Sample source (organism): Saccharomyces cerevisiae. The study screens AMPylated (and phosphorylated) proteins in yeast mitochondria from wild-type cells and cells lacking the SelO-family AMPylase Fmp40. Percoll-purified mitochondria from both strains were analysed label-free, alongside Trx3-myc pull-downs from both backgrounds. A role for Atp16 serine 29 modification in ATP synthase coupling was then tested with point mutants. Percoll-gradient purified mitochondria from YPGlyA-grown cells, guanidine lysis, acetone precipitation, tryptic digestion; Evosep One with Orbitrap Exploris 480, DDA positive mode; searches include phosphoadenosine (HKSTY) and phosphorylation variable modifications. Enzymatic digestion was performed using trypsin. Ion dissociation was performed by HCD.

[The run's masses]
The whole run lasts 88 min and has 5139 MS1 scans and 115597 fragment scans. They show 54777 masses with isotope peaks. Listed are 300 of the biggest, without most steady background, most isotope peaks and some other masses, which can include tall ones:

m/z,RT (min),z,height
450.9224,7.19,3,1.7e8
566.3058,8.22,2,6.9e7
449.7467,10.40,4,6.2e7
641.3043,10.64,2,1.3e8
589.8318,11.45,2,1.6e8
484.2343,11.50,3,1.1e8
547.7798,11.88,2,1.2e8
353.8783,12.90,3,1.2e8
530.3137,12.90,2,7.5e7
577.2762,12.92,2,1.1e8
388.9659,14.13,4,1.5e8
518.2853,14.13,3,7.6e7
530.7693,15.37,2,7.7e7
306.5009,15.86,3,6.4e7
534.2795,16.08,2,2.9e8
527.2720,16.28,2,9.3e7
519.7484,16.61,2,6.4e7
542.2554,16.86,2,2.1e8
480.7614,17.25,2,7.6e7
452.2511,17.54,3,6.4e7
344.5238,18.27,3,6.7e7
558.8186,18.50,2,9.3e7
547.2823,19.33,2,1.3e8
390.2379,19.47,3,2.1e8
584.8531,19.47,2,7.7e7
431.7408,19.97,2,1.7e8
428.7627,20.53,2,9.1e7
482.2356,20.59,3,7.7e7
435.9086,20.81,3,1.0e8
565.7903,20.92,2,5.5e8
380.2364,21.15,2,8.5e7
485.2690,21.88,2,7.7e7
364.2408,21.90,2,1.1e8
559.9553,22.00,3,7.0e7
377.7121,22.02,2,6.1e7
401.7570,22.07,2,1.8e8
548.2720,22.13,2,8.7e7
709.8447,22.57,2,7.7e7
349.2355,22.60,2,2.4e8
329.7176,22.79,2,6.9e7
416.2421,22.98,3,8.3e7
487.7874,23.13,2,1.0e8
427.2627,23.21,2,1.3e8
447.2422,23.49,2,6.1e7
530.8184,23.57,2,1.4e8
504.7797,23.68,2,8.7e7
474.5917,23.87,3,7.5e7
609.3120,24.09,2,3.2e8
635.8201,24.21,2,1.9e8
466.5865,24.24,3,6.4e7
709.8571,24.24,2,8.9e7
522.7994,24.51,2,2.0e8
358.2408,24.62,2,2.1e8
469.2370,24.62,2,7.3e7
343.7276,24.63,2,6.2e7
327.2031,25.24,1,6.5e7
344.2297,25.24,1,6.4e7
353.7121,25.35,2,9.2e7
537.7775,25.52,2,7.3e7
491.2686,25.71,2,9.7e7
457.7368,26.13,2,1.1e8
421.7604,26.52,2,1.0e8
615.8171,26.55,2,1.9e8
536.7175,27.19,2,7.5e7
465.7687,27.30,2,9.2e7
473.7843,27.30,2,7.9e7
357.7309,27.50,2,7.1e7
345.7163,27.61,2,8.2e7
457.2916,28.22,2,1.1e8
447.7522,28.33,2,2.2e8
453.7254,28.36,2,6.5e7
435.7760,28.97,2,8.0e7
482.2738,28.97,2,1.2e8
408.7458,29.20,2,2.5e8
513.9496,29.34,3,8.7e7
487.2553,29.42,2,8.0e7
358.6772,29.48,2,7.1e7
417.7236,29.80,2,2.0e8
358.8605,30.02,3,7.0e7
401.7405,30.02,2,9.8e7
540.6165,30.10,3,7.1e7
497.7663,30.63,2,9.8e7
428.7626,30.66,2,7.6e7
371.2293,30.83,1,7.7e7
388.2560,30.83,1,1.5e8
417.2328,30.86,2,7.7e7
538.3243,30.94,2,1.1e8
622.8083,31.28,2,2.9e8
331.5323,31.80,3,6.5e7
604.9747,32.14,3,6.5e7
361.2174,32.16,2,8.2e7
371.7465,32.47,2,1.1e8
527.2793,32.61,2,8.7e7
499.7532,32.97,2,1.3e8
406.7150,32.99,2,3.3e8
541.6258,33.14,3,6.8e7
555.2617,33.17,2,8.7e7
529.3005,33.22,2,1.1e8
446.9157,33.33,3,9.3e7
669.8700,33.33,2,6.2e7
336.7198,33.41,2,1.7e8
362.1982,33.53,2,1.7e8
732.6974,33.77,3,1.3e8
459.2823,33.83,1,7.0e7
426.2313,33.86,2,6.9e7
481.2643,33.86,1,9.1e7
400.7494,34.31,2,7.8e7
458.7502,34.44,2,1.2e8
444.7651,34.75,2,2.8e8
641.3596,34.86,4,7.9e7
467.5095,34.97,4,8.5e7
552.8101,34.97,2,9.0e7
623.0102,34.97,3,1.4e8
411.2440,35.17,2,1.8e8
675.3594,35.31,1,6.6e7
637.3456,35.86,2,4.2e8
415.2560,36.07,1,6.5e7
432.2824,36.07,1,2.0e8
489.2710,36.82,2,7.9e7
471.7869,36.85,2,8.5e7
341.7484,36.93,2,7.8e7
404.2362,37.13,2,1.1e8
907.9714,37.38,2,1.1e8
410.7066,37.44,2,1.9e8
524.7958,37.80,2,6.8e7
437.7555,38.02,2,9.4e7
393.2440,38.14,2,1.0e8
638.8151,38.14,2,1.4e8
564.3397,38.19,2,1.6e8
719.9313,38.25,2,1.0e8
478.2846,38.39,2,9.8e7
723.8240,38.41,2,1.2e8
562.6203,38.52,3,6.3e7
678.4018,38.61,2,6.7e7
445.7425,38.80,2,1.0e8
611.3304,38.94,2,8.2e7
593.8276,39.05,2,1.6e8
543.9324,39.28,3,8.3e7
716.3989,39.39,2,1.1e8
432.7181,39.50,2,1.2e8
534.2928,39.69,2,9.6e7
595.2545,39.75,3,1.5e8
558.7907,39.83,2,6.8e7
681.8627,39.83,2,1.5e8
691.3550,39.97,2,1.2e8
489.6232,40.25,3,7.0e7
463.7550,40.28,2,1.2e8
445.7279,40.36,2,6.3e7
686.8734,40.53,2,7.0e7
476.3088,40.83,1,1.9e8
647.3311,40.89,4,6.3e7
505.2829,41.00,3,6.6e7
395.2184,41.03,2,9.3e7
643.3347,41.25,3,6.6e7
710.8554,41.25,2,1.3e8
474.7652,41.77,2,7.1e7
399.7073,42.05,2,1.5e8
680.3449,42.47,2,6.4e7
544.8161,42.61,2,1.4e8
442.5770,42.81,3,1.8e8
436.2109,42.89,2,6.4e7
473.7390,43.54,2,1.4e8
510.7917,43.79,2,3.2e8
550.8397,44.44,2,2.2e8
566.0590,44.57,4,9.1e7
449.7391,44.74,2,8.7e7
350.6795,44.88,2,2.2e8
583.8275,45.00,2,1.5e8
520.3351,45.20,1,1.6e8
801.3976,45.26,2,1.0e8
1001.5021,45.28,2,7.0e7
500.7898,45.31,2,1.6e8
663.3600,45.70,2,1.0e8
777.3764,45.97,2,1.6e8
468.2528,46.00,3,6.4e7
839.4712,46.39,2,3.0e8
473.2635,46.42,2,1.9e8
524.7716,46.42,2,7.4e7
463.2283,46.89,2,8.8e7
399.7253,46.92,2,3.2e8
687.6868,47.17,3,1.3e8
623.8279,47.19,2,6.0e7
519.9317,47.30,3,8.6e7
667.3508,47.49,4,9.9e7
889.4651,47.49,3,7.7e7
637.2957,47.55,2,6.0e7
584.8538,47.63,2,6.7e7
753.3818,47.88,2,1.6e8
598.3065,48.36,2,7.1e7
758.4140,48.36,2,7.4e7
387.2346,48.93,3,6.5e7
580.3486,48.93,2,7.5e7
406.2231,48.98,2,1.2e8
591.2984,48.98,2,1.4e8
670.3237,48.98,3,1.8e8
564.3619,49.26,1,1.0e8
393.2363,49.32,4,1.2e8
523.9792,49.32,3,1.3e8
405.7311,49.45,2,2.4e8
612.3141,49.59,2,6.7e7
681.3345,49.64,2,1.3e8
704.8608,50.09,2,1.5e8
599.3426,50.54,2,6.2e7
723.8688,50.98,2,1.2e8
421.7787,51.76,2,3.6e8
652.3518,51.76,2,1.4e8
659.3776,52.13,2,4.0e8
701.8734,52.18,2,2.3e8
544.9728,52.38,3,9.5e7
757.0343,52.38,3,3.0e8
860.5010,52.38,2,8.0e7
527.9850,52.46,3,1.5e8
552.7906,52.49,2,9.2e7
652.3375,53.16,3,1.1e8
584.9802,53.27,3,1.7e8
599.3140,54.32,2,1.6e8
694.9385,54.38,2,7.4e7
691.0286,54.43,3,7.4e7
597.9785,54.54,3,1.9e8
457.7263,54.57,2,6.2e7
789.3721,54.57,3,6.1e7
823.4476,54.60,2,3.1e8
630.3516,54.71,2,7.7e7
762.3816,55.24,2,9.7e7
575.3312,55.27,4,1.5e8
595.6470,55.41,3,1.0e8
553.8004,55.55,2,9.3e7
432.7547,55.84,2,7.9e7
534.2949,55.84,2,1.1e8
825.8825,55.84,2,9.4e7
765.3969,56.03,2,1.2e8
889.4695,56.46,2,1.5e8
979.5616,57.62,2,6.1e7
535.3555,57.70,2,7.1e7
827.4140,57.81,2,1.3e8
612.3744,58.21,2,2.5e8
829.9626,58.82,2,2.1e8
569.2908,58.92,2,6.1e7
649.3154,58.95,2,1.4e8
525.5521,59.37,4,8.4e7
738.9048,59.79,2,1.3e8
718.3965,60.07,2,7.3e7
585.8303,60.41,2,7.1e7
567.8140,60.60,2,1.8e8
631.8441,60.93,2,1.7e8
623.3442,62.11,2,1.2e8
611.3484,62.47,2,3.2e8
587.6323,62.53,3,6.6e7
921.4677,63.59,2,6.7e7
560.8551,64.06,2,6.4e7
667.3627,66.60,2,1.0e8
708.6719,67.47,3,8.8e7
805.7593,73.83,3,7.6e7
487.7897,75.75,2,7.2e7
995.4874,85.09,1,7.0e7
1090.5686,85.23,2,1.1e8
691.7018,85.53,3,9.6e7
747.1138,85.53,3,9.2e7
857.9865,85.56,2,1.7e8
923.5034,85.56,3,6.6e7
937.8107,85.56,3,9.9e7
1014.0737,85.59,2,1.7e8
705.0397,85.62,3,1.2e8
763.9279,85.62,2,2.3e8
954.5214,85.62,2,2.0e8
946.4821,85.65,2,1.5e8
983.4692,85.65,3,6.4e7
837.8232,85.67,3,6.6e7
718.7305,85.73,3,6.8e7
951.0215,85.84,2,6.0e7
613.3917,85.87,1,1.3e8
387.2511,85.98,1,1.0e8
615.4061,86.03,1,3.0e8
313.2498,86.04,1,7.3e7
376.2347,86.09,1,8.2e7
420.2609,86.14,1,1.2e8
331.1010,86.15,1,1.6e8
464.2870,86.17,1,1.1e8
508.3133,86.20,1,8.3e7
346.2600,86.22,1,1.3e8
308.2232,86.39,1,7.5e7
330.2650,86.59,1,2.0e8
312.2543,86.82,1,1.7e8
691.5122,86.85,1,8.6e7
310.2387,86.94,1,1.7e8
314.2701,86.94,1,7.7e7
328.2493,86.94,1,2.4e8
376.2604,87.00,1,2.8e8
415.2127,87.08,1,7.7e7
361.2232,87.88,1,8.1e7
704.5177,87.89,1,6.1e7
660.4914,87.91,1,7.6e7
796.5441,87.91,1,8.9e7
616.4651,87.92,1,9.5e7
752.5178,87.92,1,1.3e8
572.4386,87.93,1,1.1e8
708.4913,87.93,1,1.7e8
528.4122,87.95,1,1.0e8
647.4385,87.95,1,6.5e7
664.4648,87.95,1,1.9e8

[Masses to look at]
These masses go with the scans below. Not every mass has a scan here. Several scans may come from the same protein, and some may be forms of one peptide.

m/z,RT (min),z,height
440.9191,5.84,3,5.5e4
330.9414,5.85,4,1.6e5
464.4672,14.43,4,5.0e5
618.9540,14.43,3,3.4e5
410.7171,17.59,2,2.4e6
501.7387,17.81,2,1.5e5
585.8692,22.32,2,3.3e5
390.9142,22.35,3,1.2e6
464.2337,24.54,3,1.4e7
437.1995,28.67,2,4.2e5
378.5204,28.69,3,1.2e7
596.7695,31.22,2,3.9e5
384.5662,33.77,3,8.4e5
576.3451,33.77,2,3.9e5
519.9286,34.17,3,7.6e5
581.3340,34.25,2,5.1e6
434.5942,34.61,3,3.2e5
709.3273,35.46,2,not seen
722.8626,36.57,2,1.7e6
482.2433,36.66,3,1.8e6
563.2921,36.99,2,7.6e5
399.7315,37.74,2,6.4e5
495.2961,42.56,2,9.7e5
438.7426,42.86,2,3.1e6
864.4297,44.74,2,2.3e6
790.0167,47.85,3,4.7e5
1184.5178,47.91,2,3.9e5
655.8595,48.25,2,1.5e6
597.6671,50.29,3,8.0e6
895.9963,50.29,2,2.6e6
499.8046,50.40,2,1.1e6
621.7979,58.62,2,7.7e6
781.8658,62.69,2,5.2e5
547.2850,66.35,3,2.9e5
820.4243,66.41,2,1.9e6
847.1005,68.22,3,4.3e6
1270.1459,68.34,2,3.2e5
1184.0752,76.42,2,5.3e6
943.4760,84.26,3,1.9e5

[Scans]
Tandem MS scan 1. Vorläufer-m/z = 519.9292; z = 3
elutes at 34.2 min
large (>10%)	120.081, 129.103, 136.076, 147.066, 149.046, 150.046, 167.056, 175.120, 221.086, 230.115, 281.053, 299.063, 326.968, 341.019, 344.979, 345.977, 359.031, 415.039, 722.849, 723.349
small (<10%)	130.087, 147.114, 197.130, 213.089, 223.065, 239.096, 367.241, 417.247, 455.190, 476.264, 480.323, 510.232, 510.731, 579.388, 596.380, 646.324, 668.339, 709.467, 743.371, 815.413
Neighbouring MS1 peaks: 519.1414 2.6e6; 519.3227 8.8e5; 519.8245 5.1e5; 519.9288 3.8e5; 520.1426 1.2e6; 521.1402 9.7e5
Interpretation: IGDRPEFPNDLER, probability 90%
Peaks accounted for: Imm-F at 120.081, y1 at 175.120, y3 at 417.247, y5 at 646.324, b6 at 668.339, y12++ at 722.849, y12++ 13C at 723.349, y6 at 743.371, b7 at 815.413

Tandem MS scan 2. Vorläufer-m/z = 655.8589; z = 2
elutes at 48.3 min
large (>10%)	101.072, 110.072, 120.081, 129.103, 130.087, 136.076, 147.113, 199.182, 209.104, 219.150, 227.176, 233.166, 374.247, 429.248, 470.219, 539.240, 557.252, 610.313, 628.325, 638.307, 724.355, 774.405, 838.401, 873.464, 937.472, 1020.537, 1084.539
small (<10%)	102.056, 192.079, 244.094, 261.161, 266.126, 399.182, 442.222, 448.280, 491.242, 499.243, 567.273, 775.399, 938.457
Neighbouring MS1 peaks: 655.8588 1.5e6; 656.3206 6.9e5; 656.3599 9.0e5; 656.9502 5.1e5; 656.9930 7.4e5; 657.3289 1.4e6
Interpretation: ILFVNEM[Oxidation]STLK, probability 99%
Peaks accounted for: Imm-E at 102.056, Imm-F at 120.081, y1-H2O at 129.103, y1-NH3 at 130.087, y1 at 147.113, a2 at 199.182, b2 at 227.176, int. LF-CO at 233.166, int. NE at 244.094, int. LF at 261.161, b3 at 374.247, y4 at 448.280, y6 at 724.355, y7-CH4SO at 774.405, y7 at 838.401, y8 at 937.472, y9-CH4SO at 1020.537, y9 at 1084.539

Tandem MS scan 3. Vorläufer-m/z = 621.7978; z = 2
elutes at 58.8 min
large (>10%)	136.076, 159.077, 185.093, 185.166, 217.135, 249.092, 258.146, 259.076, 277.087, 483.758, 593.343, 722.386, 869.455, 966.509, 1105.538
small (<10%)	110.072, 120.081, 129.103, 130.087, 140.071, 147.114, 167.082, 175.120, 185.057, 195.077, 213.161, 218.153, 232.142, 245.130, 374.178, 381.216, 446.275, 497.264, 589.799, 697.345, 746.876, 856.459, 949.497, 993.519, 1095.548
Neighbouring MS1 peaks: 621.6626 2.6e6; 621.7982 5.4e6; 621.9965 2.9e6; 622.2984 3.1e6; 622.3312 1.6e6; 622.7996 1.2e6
Interpretation: M[Oxidation]EPFEFTLGR, probability 99%
Peaks accounted for: Imm-F at 120.081, y1 at 175.120, int. PF-CO at 217.135, y2 at 232.142, int. PF at 245.130, a2 at 249.092, b2-H2O at 259.076, b2 at 277.087, y4 at 446.275, y8++ at 483.758, prec-CH4SO++ at 589.799, y5 at 593.343, y6 at 722.386, y7 at 869.455, y8 at 966.509, y9 at 1095.548

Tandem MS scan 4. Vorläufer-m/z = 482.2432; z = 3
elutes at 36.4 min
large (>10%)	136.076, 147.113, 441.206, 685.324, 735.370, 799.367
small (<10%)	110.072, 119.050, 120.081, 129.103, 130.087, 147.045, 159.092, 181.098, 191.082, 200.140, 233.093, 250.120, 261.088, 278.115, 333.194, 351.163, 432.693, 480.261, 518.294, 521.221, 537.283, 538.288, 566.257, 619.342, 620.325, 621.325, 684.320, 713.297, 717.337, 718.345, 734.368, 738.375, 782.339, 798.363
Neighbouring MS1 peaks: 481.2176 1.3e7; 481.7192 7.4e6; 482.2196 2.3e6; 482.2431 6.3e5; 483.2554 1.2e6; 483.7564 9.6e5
Interpretation: HDVVDM[Oxidation]ITGIGGSK, probability 90%
Peaks accounted for: Imm-H at 110.072, y1-H2O at 129.103, y1-NH3 at 130.087, y1 at 147.113, y6 at 518.294, b5 at 566.257, y7 at 619.342, b6 at 713.297

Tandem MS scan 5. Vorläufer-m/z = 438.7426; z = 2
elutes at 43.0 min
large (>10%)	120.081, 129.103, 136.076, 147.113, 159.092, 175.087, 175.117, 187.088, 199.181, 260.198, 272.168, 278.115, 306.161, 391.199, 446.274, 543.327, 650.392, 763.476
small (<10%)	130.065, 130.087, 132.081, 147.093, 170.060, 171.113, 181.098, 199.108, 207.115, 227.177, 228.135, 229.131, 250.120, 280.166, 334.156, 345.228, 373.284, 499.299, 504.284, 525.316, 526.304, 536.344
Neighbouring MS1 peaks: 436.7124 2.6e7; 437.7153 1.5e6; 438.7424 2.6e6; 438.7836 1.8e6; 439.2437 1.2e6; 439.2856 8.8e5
Interpretation: FWPTVAR, probability 98%
Peaks accounted for: Imm-F at 120.081, Imm-W at 159.092, int. VA at 171.113, y1 at 175.117, int. PT-H2O at 181.098, int. PT at 199.108, y2-NH3 at 229.131, y5++ at 272.168, a2 at 306.161, b2 at 334.156, y3 at 345.228, y4 at 446.274, y5-H2O at 525.316, y5-NH3 at 526.304, y5 at 543.327

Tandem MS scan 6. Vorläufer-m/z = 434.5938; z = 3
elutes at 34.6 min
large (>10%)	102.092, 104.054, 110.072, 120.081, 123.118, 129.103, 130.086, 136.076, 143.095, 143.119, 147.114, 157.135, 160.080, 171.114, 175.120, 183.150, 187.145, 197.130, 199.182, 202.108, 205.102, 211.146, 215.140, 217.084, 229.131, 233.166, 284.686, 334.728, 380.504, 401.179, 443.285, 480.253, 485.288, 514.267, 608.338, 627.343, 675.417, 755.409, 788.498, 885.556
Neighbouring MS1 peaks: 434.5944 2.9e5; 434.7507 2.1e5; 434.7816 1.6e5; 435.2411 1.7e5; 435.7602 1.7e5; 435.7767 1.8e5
Interpretation: MTIAPITGTIKR, probability 90%
Peaks accounted for: Imm-M at 104.054, y1 at 175.120, a2 at 205.102, y8++ at 443.285, b5 at 514.267, b6 at 627.343, y6 at 675.417, y7 at 788.498, y8 at 885.556

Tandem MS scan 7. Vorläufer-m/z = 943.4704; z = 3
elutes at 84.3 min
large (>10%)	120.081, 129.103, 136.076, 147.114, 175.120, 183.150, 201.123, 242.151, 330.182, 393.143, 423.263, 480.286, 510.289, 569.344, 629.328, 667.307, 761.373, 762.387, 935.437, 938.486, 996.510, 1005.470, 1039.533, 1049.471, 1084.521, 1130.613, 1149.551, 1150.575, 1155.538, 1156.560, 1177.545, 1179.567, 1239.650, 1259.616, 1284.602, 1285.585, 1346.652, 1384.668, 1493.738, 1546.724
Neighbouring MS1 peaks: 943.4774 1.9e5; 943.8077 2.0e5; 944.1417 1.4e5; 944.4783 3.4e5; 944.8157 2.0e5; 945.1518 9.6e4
Interpretation: RGVWFDSSNQPLSSDLTSEIEGLYK, probability 90%
Peaks accounted for: Imm-F at 120.081, y1-H2O at 129.103, Imm-Y at 136.076, y1 at 147.114, y3 at 423.263, y4 at 480.286, b5-NH3 at 629.328, b6 at 761.373, b8 at 935.437, y8 at 938.486, y9 at 1039.533, b9 at 1049.471, a10 at 1149.551, y21-H2O++ at 1156.560, b10 at 1177.545

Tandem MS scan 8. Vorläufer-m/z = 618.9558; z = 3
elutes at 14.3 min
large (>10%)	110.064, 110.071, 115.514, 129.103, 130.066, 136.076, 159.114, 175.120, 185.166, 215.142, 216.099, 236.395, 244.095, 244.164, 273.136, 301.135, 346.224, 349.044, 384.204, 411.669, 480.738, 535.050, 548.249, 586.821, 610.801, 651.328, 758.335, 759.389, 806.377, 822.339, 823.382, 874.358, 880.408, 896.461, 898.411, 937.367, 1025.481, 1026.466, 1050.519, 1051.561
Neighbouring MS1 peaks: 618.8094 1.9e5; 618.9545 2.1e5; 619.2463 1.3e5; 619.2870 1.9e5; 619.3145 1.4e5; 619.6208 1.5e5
Interpretation: NEVFHMHHSETAM[Oxidation]LR, probability 85%
Peaks accounted for: Imm-H at 110.071, y1 at 175.120, a2 at 216.099, b2 at 244.095, int. VFH at 384.204, y8++ at 480.738, b6 at 758.335, y13++ at 806.377, y8-CH4SO at 896.461

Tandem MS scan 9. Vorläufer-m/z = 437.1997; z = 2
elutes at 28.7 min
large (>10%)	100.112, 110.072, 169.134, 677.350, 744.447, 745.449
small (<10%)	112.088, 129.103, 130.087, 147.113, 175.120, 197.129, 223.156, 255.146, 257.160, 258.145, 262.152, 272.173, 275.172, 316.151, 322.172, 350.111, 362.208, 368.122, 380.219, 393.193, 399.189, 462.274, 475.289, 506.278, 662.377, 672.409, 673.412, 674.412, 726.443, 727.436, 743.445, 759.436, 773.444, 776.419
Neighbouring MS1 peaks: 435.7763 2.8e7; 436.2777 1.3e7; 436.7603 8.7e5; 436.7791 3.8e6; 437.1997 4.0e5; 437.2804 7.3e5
Interpretation: DDHIMSR, probability 85%
Peaks accounted for: Imm-H at 110.072, Imm-R-NH3 at 112.088, y1 at 175.120, y2 at 262.152, y5++ at 322.172, b3-H2O at 350.111, b3 at 368.122, y3 at 393.193, y4 at 506.278

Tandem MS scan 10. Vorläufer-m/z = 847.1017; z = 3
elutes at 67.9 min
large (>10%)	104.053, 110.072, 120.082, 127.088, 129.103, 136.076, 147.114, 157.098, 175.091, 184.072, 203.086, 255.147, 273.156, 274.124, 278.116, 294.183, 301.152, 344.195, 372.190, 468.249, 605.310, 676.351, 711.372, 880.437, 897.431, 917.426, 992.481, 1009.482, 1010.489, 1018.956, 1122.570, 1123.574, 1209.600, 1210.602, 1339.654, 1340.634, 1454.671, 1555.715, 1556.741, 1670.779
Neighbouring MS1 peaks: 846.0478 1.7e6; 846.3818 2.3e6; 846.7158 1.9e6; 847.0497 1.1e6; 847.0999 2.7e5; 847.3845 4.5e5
Interpretation: SPVFIVHVFSGEETLGEGYGSSLK, probability 60%
Peaks accounted for: Imm-H at 110.072, Imm-F at 120.082, y1-H2O at 129.103, Imm-Y at 136.076, y1 at 147.114, a2 at 157.098, int. GYG at 278.116, int. PVF at 344.195, y7 at 711.372, y17++ at 880.437, y9 at 897.431

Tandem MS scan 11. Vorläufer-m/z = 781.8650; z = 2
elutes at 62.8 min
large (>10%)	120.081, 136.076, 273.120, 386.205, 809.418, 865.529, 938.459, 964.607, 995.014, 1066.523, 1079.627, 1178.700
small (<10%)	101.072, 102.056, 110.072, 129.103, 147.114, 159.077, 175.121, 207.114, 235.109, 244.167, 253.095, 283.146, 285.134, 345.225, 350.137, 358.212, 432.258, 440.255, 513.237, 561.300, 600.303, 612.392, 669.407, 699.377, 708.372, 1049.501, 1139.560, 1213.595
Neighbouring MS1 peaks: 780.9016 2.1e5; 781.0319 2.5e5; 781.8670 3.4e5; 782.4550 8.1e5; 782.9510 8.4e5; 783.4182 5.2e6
Interpretation: ADYFQETFESVAR, probability 99%
Peaks accounted for: Imm-Q at 101.072, Imm-E at 102.056, Imm-F at 120.081, Imm-Y at 136.076, a2 at 159.077, y1 at 175.121, y3 at 345.225, b3 at 350.137, y4 at 432.258, y5 at 561.300, y6 at 708.372, y7 at 809.418, y8 at 938.459, y9-NH3 at 1049.501, y9 at 1066.523, y10 at 1213.595

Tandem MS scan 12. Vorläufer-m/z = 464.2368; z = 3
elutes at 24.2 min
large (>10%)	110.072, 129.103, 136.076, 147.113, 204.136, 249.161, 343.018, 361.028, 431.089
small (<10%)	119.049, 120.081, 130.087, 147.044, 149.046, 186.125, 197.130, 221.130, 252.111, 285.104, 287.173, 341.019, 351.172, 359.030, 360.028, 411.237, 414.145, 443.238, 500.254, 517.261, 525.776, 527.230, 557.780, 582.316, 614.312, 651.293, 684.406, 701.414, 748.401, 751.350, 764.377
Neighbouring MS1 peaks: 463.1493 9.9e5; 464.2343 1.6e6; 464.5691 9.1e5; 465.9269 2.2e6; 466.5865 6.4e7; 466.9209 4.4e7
Interpretation: YLDNHGLNIM[Oxidation]GK, probability 90%
Peaks accounted for: Imm-H at 110.072, y1-H2O at 129.103, y1-NH3 at 130.087, Imm-Y at 136.076, y1 at 147.113, y2-H2O at 186.125, y2 at 204.136, a2 at 249.161, int. NH at 252.111, y3-CH4SO at 287.173, y3 at 351.172, y8-CH4SO++ at 411.237, y8++ at 443.238, y9++ at 500.254, y10-CH4SO++ at 525.776, y10++ at 557.780, y11-CH4SO++ at 582.316, y11++ at 614.312, y7-CH4SO at 684.406, y7 at 748.401

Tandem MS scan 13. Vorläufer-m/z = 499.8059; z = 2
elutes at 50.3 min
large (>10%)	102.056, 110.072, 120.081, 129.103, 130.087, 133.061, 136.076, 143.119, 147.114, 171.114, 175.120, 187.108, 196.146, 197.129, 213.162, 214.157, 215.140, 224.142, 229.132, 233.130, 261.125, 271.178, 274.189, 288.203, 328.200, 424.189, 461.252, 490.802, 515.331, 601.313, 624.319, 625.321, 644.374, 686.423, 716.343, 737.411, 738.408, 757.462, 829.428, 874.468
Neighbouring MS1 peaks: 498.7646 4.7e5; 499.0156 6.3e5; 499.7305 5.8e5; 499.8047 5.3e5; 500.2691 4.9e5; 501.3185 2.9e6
Interpretation: QLIENLIR, probability 98%
Peaks accounted for: Imm-E at 102.056, y1 at 175.120, a2 at 214.157, b2-H2O at 224.142, y2-NH3 at 271.178, y2 at 288.203, prec-H2O++ at 490.802, y4 at 515.331, y5 at 644.374, y6 at 757.462

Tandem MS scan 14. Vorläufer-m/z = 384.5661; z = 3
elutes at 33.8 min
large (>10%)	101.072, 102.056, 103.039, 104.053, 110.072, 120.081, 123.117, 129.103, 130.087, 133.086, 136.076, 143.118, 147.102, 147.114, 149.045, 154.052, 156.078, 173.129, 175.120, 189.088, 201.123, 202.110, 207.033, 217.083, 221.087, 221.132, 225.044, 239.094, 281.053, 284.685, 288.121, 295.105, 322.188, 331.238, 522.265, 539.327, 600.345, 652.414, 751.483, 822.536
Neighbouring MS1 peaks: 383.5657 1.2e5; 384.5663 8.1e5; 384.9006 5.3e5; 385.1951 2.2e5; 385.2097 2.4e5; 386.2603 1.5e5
Interpretation: ISEAVLAHIAK, probability 99%
Peaks accounted for: Imm-E at 102.056, Imm-H at 110.072, y1-H2O at 129.103, y1-NH3 at 130.087, y1 at 147.114, a2 at 173.129, b2 at 201.123, int. SEA at 288.121, int. LAH at 322.188, y3 at 331.238, y5 at 539.327, y6 at 652.414, y7 at 751.483, y8 at 822.536

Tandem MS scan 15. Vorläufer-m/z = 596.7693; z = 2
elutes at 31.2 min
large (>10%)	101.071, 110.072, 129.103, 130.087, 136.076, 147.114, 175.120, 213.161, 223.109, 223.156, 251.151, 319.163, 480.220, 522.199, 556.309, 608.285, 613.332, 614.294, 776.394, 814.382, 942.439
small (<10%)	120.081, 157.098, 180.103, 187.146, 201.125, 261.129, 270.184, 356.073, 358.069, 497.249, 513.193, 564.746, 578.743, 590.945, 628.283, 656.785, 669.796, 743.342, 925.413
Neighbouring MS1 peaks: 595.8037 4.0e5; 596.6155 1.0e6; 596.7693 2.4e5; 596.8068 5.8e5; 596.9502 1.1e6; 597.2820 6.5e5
Interpretation: SYQAEYFER, probability 99%
Peaks accounted for: Imm-Q at 101.071, Imm-F at 120.081, Imm-Y at 136.076, y1 at 175.120, a2 at 223.109, y4 at 614.294, y5 at 743.342, y6 at 814.382, y7-NH3 at 925.413, y7 at 942.439

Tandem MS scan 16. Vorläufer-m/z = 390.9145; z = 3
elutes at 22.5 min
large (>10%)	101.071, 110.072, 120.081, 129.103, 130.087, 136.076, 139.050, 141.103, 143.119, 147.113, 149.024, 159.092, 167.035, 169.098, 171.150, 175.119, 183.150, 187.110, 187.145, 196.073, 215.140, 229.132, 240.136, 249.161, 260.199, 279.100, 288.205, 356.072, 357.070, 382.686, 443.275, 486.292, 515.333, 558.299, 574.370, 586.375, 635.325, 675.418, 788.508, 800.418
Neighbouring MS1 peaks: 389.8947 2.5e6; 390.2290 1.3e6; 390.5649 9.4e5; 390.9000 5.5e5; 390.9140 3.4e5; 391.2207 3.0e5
Against scan 6, the neutral mass is about 131.04 Da lighter. Shared peaks include that scan's y1, y6 and y7.
Interpretation: TIAPITGTIKR, probability 99%
Peaks accounted for: y1 at 175.119, a2 at 187.145, b2 at 215.140, y5 at 574.370, y6 at 675.418, y7 at 788.508

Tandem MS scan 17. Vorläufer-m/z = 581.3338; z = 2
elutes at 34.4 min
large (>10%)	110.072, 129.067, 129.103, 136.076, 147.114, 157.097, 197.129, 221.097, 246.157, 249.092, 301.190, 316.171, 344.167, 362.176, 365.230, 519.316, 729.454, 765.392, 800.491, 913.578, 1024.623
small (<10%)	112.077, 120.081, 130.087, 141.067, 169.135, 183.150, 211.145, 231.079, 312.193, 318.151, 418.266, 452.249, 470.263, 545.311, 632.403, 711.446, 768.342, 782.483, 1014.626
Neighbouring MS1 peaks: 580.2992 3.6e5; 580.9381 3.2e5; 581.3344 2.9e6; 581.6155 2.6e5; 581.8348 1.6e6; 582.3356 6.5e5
Interpretation: M[Oxidation]TIAPITGTIK, probability 99%
Peaks accounted for: y1-H2O at 129.103, y1-NH3 at 130.087, y1 at 147.114, int. PI-CO at 183.150, int. PI at 211.145, a2 at 221.097, b2-H2O at 231.079, b2 at 249.092, int. PIT at 312.193, b3-H2O at 344.167, b3 at 362.176, y7++ at 365.230, y4 at 418.266, int. PITGT at 470.263, y5 at 519.316, y6 at 632.403, y7-H2O at 711.446, y7 at 729.454, y8-H2O at 782.483, y8 at 800.491, y9 at 913.578, y10 at 1014.626

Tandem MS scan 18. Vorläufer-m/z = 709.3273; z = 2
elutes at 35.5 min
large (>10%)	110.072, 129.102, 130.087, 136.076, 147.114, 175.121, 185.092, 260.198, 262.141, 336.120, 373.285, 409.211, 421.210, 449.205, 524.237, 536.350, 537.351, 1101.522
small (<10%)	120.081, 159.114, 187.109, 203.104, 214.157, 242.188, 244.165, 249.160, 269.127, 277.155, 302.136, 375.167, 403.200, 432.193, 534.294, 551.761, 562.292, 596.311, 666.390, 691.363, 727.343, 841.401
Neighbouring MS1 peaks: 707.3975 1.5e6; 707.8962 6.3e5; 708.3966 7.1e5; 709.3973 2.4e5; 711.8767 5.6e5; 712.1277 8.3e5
Interpretation: TTNPYNMTSNFK, probability 99%
Peaks accounted for: Imm-F at 120.081, y1-H2O at 129.102, y1-NH3 at 130.087, Imm-Y at 136.076, y1 at 147.114, b2-H2O at 185.092, b2 at 203.104, y2-NH3 at 277.155, int. NPY at 375.167, y5 at 596.311, y6 at 727.343, y7 at 841.401, y9 at 1101.522

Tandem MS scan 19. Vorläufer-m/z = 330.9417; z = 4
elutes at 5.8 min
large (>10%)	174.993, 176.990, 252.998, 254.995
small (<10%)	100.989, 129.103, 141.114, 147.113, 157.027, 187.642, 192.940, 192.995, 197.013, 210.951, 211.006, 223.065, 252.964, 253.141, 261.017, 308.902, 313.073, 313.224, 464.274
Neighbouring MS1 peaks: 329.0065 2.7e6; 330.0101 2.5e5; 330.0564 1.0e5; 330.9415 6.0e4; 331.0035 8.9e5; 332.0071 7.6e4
Interpretation: RHLGPSPSDVKK, probability 90%
Peaks accounted for: y1-H2O at 129.103, y1 at 147.113, y3++ at 187.642, b4 at 464.274

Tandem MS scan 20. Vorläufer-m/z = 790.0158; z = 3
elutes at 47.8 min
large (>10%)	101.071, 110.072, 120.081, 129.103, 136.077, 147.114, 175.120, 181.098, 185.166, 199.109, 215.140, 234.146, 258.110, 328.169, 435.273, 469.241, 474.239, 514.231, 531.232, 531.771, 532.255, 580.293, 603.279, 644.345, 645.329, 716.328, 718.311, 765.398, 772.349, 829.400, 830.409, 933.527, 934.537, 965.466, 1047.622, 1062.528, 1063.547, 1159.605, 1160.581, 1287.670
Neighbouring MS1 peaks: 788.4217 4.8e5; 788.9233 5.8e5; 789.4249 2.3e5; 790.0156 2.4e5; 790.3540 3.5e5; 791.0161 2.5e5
Interpretation: FDDSNDDPTTTPPAESQDIFR, probability 90%
Peaks accounted for: Imm-Q at 101.071, Imm-F at 120.081, y1 at 175.120, y3 at 435.273, y8-H2O++ at 474.239, y9++ at 531.771, y10++ at 580.293, y6 at 765.398, y15-NH3++ at 829.400, y8 at 965.466, y9 at 1062.528

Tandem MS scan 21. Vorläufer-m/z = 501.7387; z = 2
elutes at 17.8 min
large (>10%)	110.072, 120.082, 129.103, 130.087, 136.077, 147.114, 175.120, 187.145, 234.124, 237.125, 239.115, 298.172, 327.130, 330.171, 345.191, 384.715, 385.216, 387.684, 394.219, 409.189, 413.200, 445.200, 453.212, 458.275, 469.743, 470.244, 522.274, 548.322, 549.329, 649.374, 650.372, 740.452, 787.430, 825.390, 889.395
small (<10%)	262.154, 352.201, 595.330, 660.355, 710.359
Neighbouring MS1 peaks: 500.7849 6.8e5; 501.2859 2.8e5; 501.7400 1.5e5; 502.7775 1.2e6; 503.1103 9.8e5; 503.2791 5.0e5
Relative to scan 9, the neutral mass is about 129.08 Da heavier. Shared peaks include scan 9's y1 and y2. Shifted by that mass: scan 9's y3 to 522.274 (y4 here).
Interpretation: IDDHIM[Oxidation]SR, probability 99%
Peaks accounted for: Imm-H at 110.072, y1 at 175.120, y2 at 262.154, y5-CH4SO++ at 298.172, y5++ at 330.171, y3-CH4SO at 345.191, y6++ at 387.684, y3 at 409.189, y7-CH4SO++ at 413.200, y7++ at 445.200, y4-CH4SO at 458.275, prec-CH4SO++ at 469.743, prec-CH4SO++ 13C at 470.244, y4 at 522.274, y6-CH4SO at 710.359, y7-CH4SO at 825.390, y7 at 889.395

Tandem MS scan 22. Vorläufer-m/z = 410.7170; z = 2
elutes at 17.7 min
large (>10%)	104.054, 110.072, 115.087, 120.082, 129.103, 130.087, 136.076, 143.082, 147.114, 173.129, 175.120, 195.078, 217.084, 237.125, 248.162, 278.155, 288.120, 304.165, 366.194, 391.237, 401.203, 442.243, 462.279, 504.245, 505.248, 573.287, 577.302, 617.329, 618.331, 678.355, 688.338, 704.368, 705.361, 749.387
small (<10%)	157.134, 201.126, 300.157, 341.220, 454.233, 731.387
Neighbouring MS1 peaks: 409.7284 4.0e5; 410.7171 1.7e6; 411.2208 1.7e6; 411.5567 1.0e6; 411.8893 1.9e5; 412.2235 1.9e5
Interpretation: AATDALMK, probability 99%
Peaks accounted for: Imm-M at 104.054, a2 at 115.087, y1-H2O at 129.103, y1-NH3 at 130.087, b2 at 143.082, y1 at 147.114, int. TD at 217.084, y2 at 278.155, int. ATD at 288.120, int. DAL at 300.157, y7-H2O++ at 366.194, y3 at 391.237, int. TDAL at 401.203, y4 at 462.279, y5 at 577.302, y6 at 678.355, y7-H2O at 731.387, y7 at 749.387

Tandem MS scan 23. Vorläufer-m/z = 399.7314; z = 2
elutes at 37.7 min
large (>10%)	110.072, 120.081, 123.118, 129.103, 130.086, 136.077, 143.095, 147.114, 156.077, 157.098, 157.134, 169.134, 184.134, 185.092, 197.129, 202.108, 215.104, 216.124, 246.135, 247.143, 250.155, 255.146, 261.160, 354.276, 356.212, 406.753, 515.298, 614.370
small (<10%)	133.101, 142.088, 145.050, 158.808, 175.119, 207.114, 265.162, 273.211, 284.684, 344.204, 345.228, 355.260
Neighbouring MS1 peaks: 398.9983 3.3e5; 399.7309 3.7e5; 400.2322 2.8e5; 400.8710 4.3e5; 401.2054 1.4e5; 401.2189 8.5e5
Interpretation: SPVFIVH, probability 98%
Peaks accounted for: Imm-H at 110.072, Imm-F at 120.081, y1 at 156.077, a2 at 157.098, int. PV-CO at 169.134, b2 at 185.092, int. PV at 197.129, int. VF at 247.143, y2 at 255.146, int. FI at 261.160, y6++ at 356.212, y4 at 515.298, y5 at 614.370

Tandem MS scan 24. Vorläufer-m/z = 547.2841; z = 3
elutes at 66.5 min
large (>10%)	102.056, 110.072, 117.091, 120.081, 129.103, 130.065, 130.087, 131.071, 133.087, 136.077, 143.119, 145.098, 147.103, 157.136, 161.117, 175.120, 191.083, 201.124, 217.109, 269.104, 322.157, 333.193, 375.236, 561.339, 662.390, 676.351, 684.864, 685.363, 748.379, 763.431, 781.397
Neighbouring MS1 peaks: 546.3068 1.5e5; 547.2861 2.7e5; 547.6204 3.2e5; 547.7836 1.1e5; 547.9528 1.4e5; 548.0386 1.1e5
Interpretation: YWGIEVETTSVLSR, probability 90%
Peaks accounted for: Imm-E at 102.056, Imm-Y at 136.077, y1 at 175.120, a2 at 322.157, y3 at 375.236, y5 at 561.339, y6 at 662.390, b6 at 748.379, y7 at 763.431

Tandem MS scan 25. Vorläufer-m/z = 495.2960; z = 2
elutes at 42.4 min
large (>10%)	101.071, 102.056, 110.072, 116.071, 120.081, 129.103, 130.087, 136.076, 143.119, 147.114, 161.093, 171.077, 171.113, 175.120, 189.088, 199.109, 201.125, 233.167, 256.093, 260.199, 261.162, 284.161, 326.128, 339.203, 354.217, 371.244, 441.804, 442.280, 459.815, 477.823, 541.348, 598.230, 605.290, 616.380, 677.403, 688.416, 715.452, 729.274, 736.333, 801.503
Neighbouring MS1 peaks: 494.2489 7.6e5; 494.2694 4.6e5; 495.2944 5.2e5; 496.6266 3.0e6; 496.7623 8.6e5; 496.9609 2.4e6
Interpretation: STLFVAPVR, probability 99%
Peaks accounted for: Imm-F at 120.081, int. VA-CO at 143.119, a2 at 161.093, b2-H2O at 171.077, int. VA at 171.113, y1 at 175.120, b2 at 189.088, int. LF-CO at 233.167, int. LF at 261.162, b3-H2O at 284.161, y3-NH3 at 354.217, y3 at 371.244, y4 at 442.280, y5 at 541.348, y6 at 688.416, y7 at 801.503

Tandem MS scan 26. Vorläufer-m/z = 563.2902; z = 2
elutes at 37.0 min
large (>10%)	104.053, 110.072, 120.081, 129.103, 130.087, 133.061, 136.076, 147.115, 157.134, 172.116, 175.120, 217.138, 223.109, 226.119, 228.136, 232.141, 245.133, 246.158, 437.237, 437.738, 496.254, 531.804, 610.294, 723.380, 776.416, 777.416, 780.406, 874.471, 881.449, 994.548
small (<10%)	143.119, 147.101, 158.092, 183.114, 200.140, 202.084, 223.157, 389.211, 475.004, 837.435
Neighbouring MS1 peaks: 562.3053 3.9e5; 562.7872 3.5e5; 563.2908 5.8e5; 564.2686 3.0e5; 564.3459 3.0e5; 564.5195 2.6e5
Interpretation: MLTGLNYTGR, probability 99%
Peaks accounted for: Imm-M at 104.053, Imm-Y at 136.076, y1-NH3 at 158.092, y1 at 175.120, int. LN-CO at 200.140, a2 at 217.138, int. LN at 228.136, y2 at 232.141, b2 at 245.133, y4 at 496.254, y5 at 610.294, y6 at 723.380, y7 at 780.406, y8 at 881.449, y9 at 994.548

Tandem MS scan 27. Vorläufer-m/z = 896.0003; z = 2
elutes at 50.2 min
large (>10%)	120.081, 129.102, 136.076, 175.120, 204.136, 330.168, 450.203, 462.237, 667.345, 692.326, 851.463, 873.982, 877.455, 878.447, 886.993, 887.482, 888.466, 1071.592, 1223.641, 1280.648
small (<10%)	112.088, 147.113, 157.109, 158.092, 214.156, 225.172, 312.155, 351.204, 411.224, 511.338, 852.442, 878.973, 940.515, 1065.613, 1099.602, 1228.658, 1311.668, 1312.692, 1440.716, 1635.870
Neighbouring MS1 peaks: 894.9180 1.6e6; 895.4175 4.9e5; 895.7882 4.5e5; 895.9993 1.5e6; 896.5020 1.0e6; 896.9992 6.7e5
Interpretation: RLQLPNELTYSTLSR, probability 90%
Peaks accounted for: Imm-R-NH3 at 112.088, Imm-Y at 136.076, y1-H2O at 157.109, y1-NH3 at 158.092, y1 at 175.120, y8-NH3++ at 462.237, b4 at 511.338, b7 at 851.463, prec-H2O++ at 886.993, prec-NH3++ at 887.482, y8 at 940.515, b9 at 1065.613, b10 at 1228.658, y11 at 1280.648

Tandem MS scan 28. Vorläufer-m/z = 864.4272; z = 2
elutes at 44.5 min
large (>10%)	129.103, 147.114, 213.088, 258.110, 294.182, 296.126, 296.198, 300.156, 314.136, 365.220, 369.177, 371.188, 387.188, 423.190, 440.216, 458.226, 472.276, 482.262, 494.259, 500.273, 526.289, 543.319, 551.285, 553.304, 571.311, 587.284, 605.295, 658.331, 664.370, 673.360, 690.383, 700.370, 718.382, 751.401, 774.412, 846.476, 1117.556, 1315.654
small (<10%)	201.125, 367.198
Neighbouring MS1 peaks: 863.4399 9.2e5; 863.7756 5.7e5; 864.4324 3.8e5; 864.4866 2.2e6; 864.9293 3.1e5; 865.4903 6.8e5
Interpretation: LSGNHTFDTTQSKYK isolated at M+1, probability 50%
Peaks accounted for: y1-H2O at 129.103, y1 at 147.114, b2 at 201.125, y9 at 1117.556

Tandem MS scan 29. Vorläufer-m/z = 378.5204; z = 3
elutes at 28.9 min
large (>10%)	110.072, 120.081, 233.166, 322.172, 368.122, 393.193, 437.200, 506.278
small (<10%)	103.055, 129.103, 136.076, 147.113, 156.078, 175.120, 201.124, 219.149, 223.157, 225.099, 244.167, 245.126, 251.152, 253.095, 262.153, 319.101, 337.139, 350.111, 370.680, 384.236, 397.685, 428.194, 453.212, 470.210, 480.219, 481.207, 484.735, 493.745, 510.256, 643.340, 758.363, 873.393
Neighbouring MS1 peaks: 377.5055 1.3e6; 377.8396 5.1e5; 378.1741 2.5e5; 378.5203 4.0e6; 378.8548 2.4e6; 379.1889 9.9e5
Relative to scan 9, this peptide measures about 260.15 Da heavier. The two peak together, so the shorter may have broken off the longer in the ion source. Shared peaks include that scan's y1, y2, y3, y4 and y5++.
Interpretation: FIDDHIMSR, probability 99%
Peaks accounted for: Imm-H at 110.072, Imm-F at 120.081, y1 at 175.120, int. HI-CO at 223.157, int. DH-CO at 225.099, a2 at 233.166, y2-NH3 at 245.126, int. HI at 251.152, int. DH at 253.095, y2 at 262.153, y5++ at 322.172, int. DDH at 368.122, y6-H2O++ at 370.680, y3 at 393.193, y7-H2O++ at 428.194, y7++ at 437.200, b8++ at 480.219, int. IDDH at 481.207, y8-H2O++ at 484.735, y8++ at 493.745, y4 at 506.278, y5 at 643.340, y6 at 758.363, y7 at 873.393

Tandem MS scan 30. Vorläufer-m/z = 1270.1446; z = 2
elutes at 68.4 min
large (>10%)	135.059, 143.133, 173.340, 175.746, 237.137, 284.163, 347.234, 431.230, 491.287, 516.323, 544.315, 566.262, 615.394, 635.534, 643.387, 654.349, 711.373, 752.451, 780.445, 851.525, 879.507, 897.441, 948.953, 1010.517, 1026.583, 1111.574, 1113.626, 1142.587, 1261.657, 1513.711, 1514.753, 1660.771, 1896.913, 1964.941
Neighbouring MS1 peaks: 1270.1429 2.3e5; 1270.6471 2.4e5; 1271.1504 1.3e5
Interpretation: SPVFIVHVFSGEETLGEGYGSSLK, probability 99%
Peaks accounted for: int. VH at 237.137, b3 at 284.163, y3 at 347.234, b4 at 431.230, y5 at 491.287, a5 at 516.323, b5 at 544.315, a6 at 615.394, b6 at 643.387, y6 at 654.349, y7 at 711.373, a7 at 752.451, b7 at 780.445, a8 at 851.525, b8 at 879.507, y9 at 897.441, y18++ at 948.953, y10 at 1010.517, b9 at 1026.583, y11 at 1111.574, b10 at 1113.626, prec-NH3++ at 1261.657, y15 at 1513.711, y16 at 1660.771, y18 at 1896.913

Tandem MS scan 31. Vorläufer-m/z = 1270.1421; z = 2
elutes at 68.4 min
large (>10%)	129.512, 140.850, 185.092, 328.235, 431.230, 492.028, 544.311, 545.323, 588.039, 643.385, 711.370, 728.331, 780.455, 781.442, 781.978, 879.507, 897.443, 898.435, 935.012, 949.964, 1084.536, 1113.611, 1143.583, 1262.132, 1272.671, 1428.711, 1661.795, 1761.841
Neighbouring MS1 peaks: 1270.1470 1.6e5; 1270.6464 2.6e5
Same precursor as scan 30 and at about the same time. Shared peaks include scan 30's b4, b5, b6, b7, b8, b10, y7 and y9.
Interpretation: SPVFIVHVFSGEETLGEGYGSSLK, probability 90%
Peaks accounted for: b2 at 185.092, b4 at 431.230, b5 at 544.311, b6 at 643.385, y7 at 711.370, b7 at 780.455, b8 at 879.507, y9 at 897.443, b10 at 1113.611, b13 at 1428.711

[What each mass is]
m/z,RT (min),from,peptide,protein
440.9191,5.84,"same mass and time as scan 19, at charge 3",RHLGPSPSDVKK,GCV2
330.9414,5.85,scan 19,RHLGPSPSDVKK,GCV2
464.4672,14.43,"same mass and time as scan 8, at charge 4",NEVFHMHHSETAM[Oxidation]LR,GCV2
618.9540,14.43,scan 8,NEVFHMHHSETAM[Oxidation]LR,GCV2
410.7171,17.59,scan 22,AATDALMK,MRPL3
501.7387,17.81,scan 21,IDDHIM[Oxidation]SR,MRPL3
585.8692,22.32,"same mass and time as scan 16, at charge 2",TIAPITGTIKR,COX9
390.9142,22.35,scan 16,TIAPITGTIKR,COX9
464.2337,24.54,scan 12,YLDNHGLNIM[Oxidation]GK,MRPL3
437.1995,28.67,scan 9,DDHIMSR,MRPL3
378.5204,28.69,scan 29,FIDDHIMSR,MRPL3
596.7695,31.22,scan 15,SYQAEYFER,PCD1
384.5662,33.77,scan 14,ISEAVLAHIAK,MRPL3
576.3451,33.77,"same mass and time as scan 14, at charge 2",ISEAVLAHIAK,MRPL3
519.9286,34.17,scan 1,IGDRPEFPNDLER,YOR022C
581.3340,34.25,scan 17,M[Oxidation]TIAPITGTIK,COX9
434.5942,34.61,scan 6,MTIAPITGTIKR,COX9
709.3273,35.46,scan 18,TTNPYNMTSNFK,STE23
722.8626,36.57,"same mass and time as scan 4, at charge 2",HDVVDM[Oxidation]ITGIGGSK,GCV2
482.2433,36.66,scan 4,HDVVDM[Oxidation]ITGIGGSK,GCV2
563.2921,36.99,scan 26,MLTGLNYTGR,YOR022C
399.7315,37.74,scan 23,SPVFIVH,MRPL3
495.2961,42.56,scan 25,STLFVAPVR,STE23
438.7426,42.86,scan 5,FWPTVAR,GCV2
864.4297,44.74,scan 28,LSGNHTFDTTQSKYK isolated at M+1 (uncertain),"HXK1, if the peptide is right"
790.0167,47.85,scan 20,FDDSNDDPTTTPPAESQDIFR,YOR022C
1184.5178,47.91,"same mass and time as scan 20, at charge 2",FDDSNDDPTTTPPAESQDIFR,YOR022C
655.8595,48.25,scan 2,ILFVNEM[Oxidation]STLK,GCV2
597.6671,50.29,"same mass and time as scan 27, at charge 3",RLQLPNELTYSTLSR,MRPL3
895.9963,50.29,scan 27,RLQLPNELTYSTLSR,MRPL3
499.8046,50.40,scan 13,QLIENLIR,PCD1
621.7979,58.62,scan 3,M[Oxidation]EPFEFTLGR,MRPL3
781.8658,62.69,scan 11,ADYFQETFESVAR,PCD1
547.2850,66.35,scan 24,YWGIEVETTSVLSR,MRPL3
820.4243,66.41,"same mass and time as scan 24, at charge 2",YWGIEVETTSVLSR,MRPL3
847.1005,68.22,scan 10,SPVFIVHVFSGEETLGEGYGSSLK (uncertain),"MRPL3, if the peptide is right"
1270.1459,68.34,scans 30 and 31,SPVFIVHVFSGEETLGEGYGSSLK,MRPL3
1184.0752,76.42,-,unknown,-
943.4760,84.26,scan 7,RGVWFDSSNQPLSSDLTSEIEGLYK,YOR022C

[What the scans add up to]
- Scans 1, 7, 20 and 26: 4 peptides of Probable phospholipase YOR022C, mitochondrial (YOR022C, Q12204). These scans cover residues 108-132, 136-156, 544-556 and 651-660 of its 715 residues.
- Scans 2, 4, 5, 8 and 19: 5 peptides of Glycine dehydrogenase (decarboxylating), mitochondrial (GCV2, P49095). These scans cover residues 70-81, 541-555, 802-815, 870-880 and 1003-1009 of its 1034 residues.
- Scans 3, 9, 12, 14, 21, 22, 23, 24, 27, 29, 30 and 31: 11 peptides of Large ribosomal subunit protein mL44 (MRPL3, P36516). These scans cover residues 104-118, 149-160, 191-215, 219-228, 282-290, 333-356 and 362-369 of its 390 residues. Scan 10 may belong here too.
- Scans 6, 16 and 17: 3 peptides of Cytochrome c oxidase subunit 9, mitochondrial (COX9, P07255). These scans cover residues 1-12 of its 59 residues.
- Scans 11, 13 and 15: 3 peptides of Peroxisomal coenzyme A diphosphatase 1, peroxisomal (PCD1, Q12524). These scans cover residues 13-20, 79-91 and 195-203 of its 340 residues.
- Scans 18 and 25: 2 peptides of A-factor-processing enzyme (STE23, Q06010). These scans cover residues 47-58 and 998-1006 of its 1027 residues.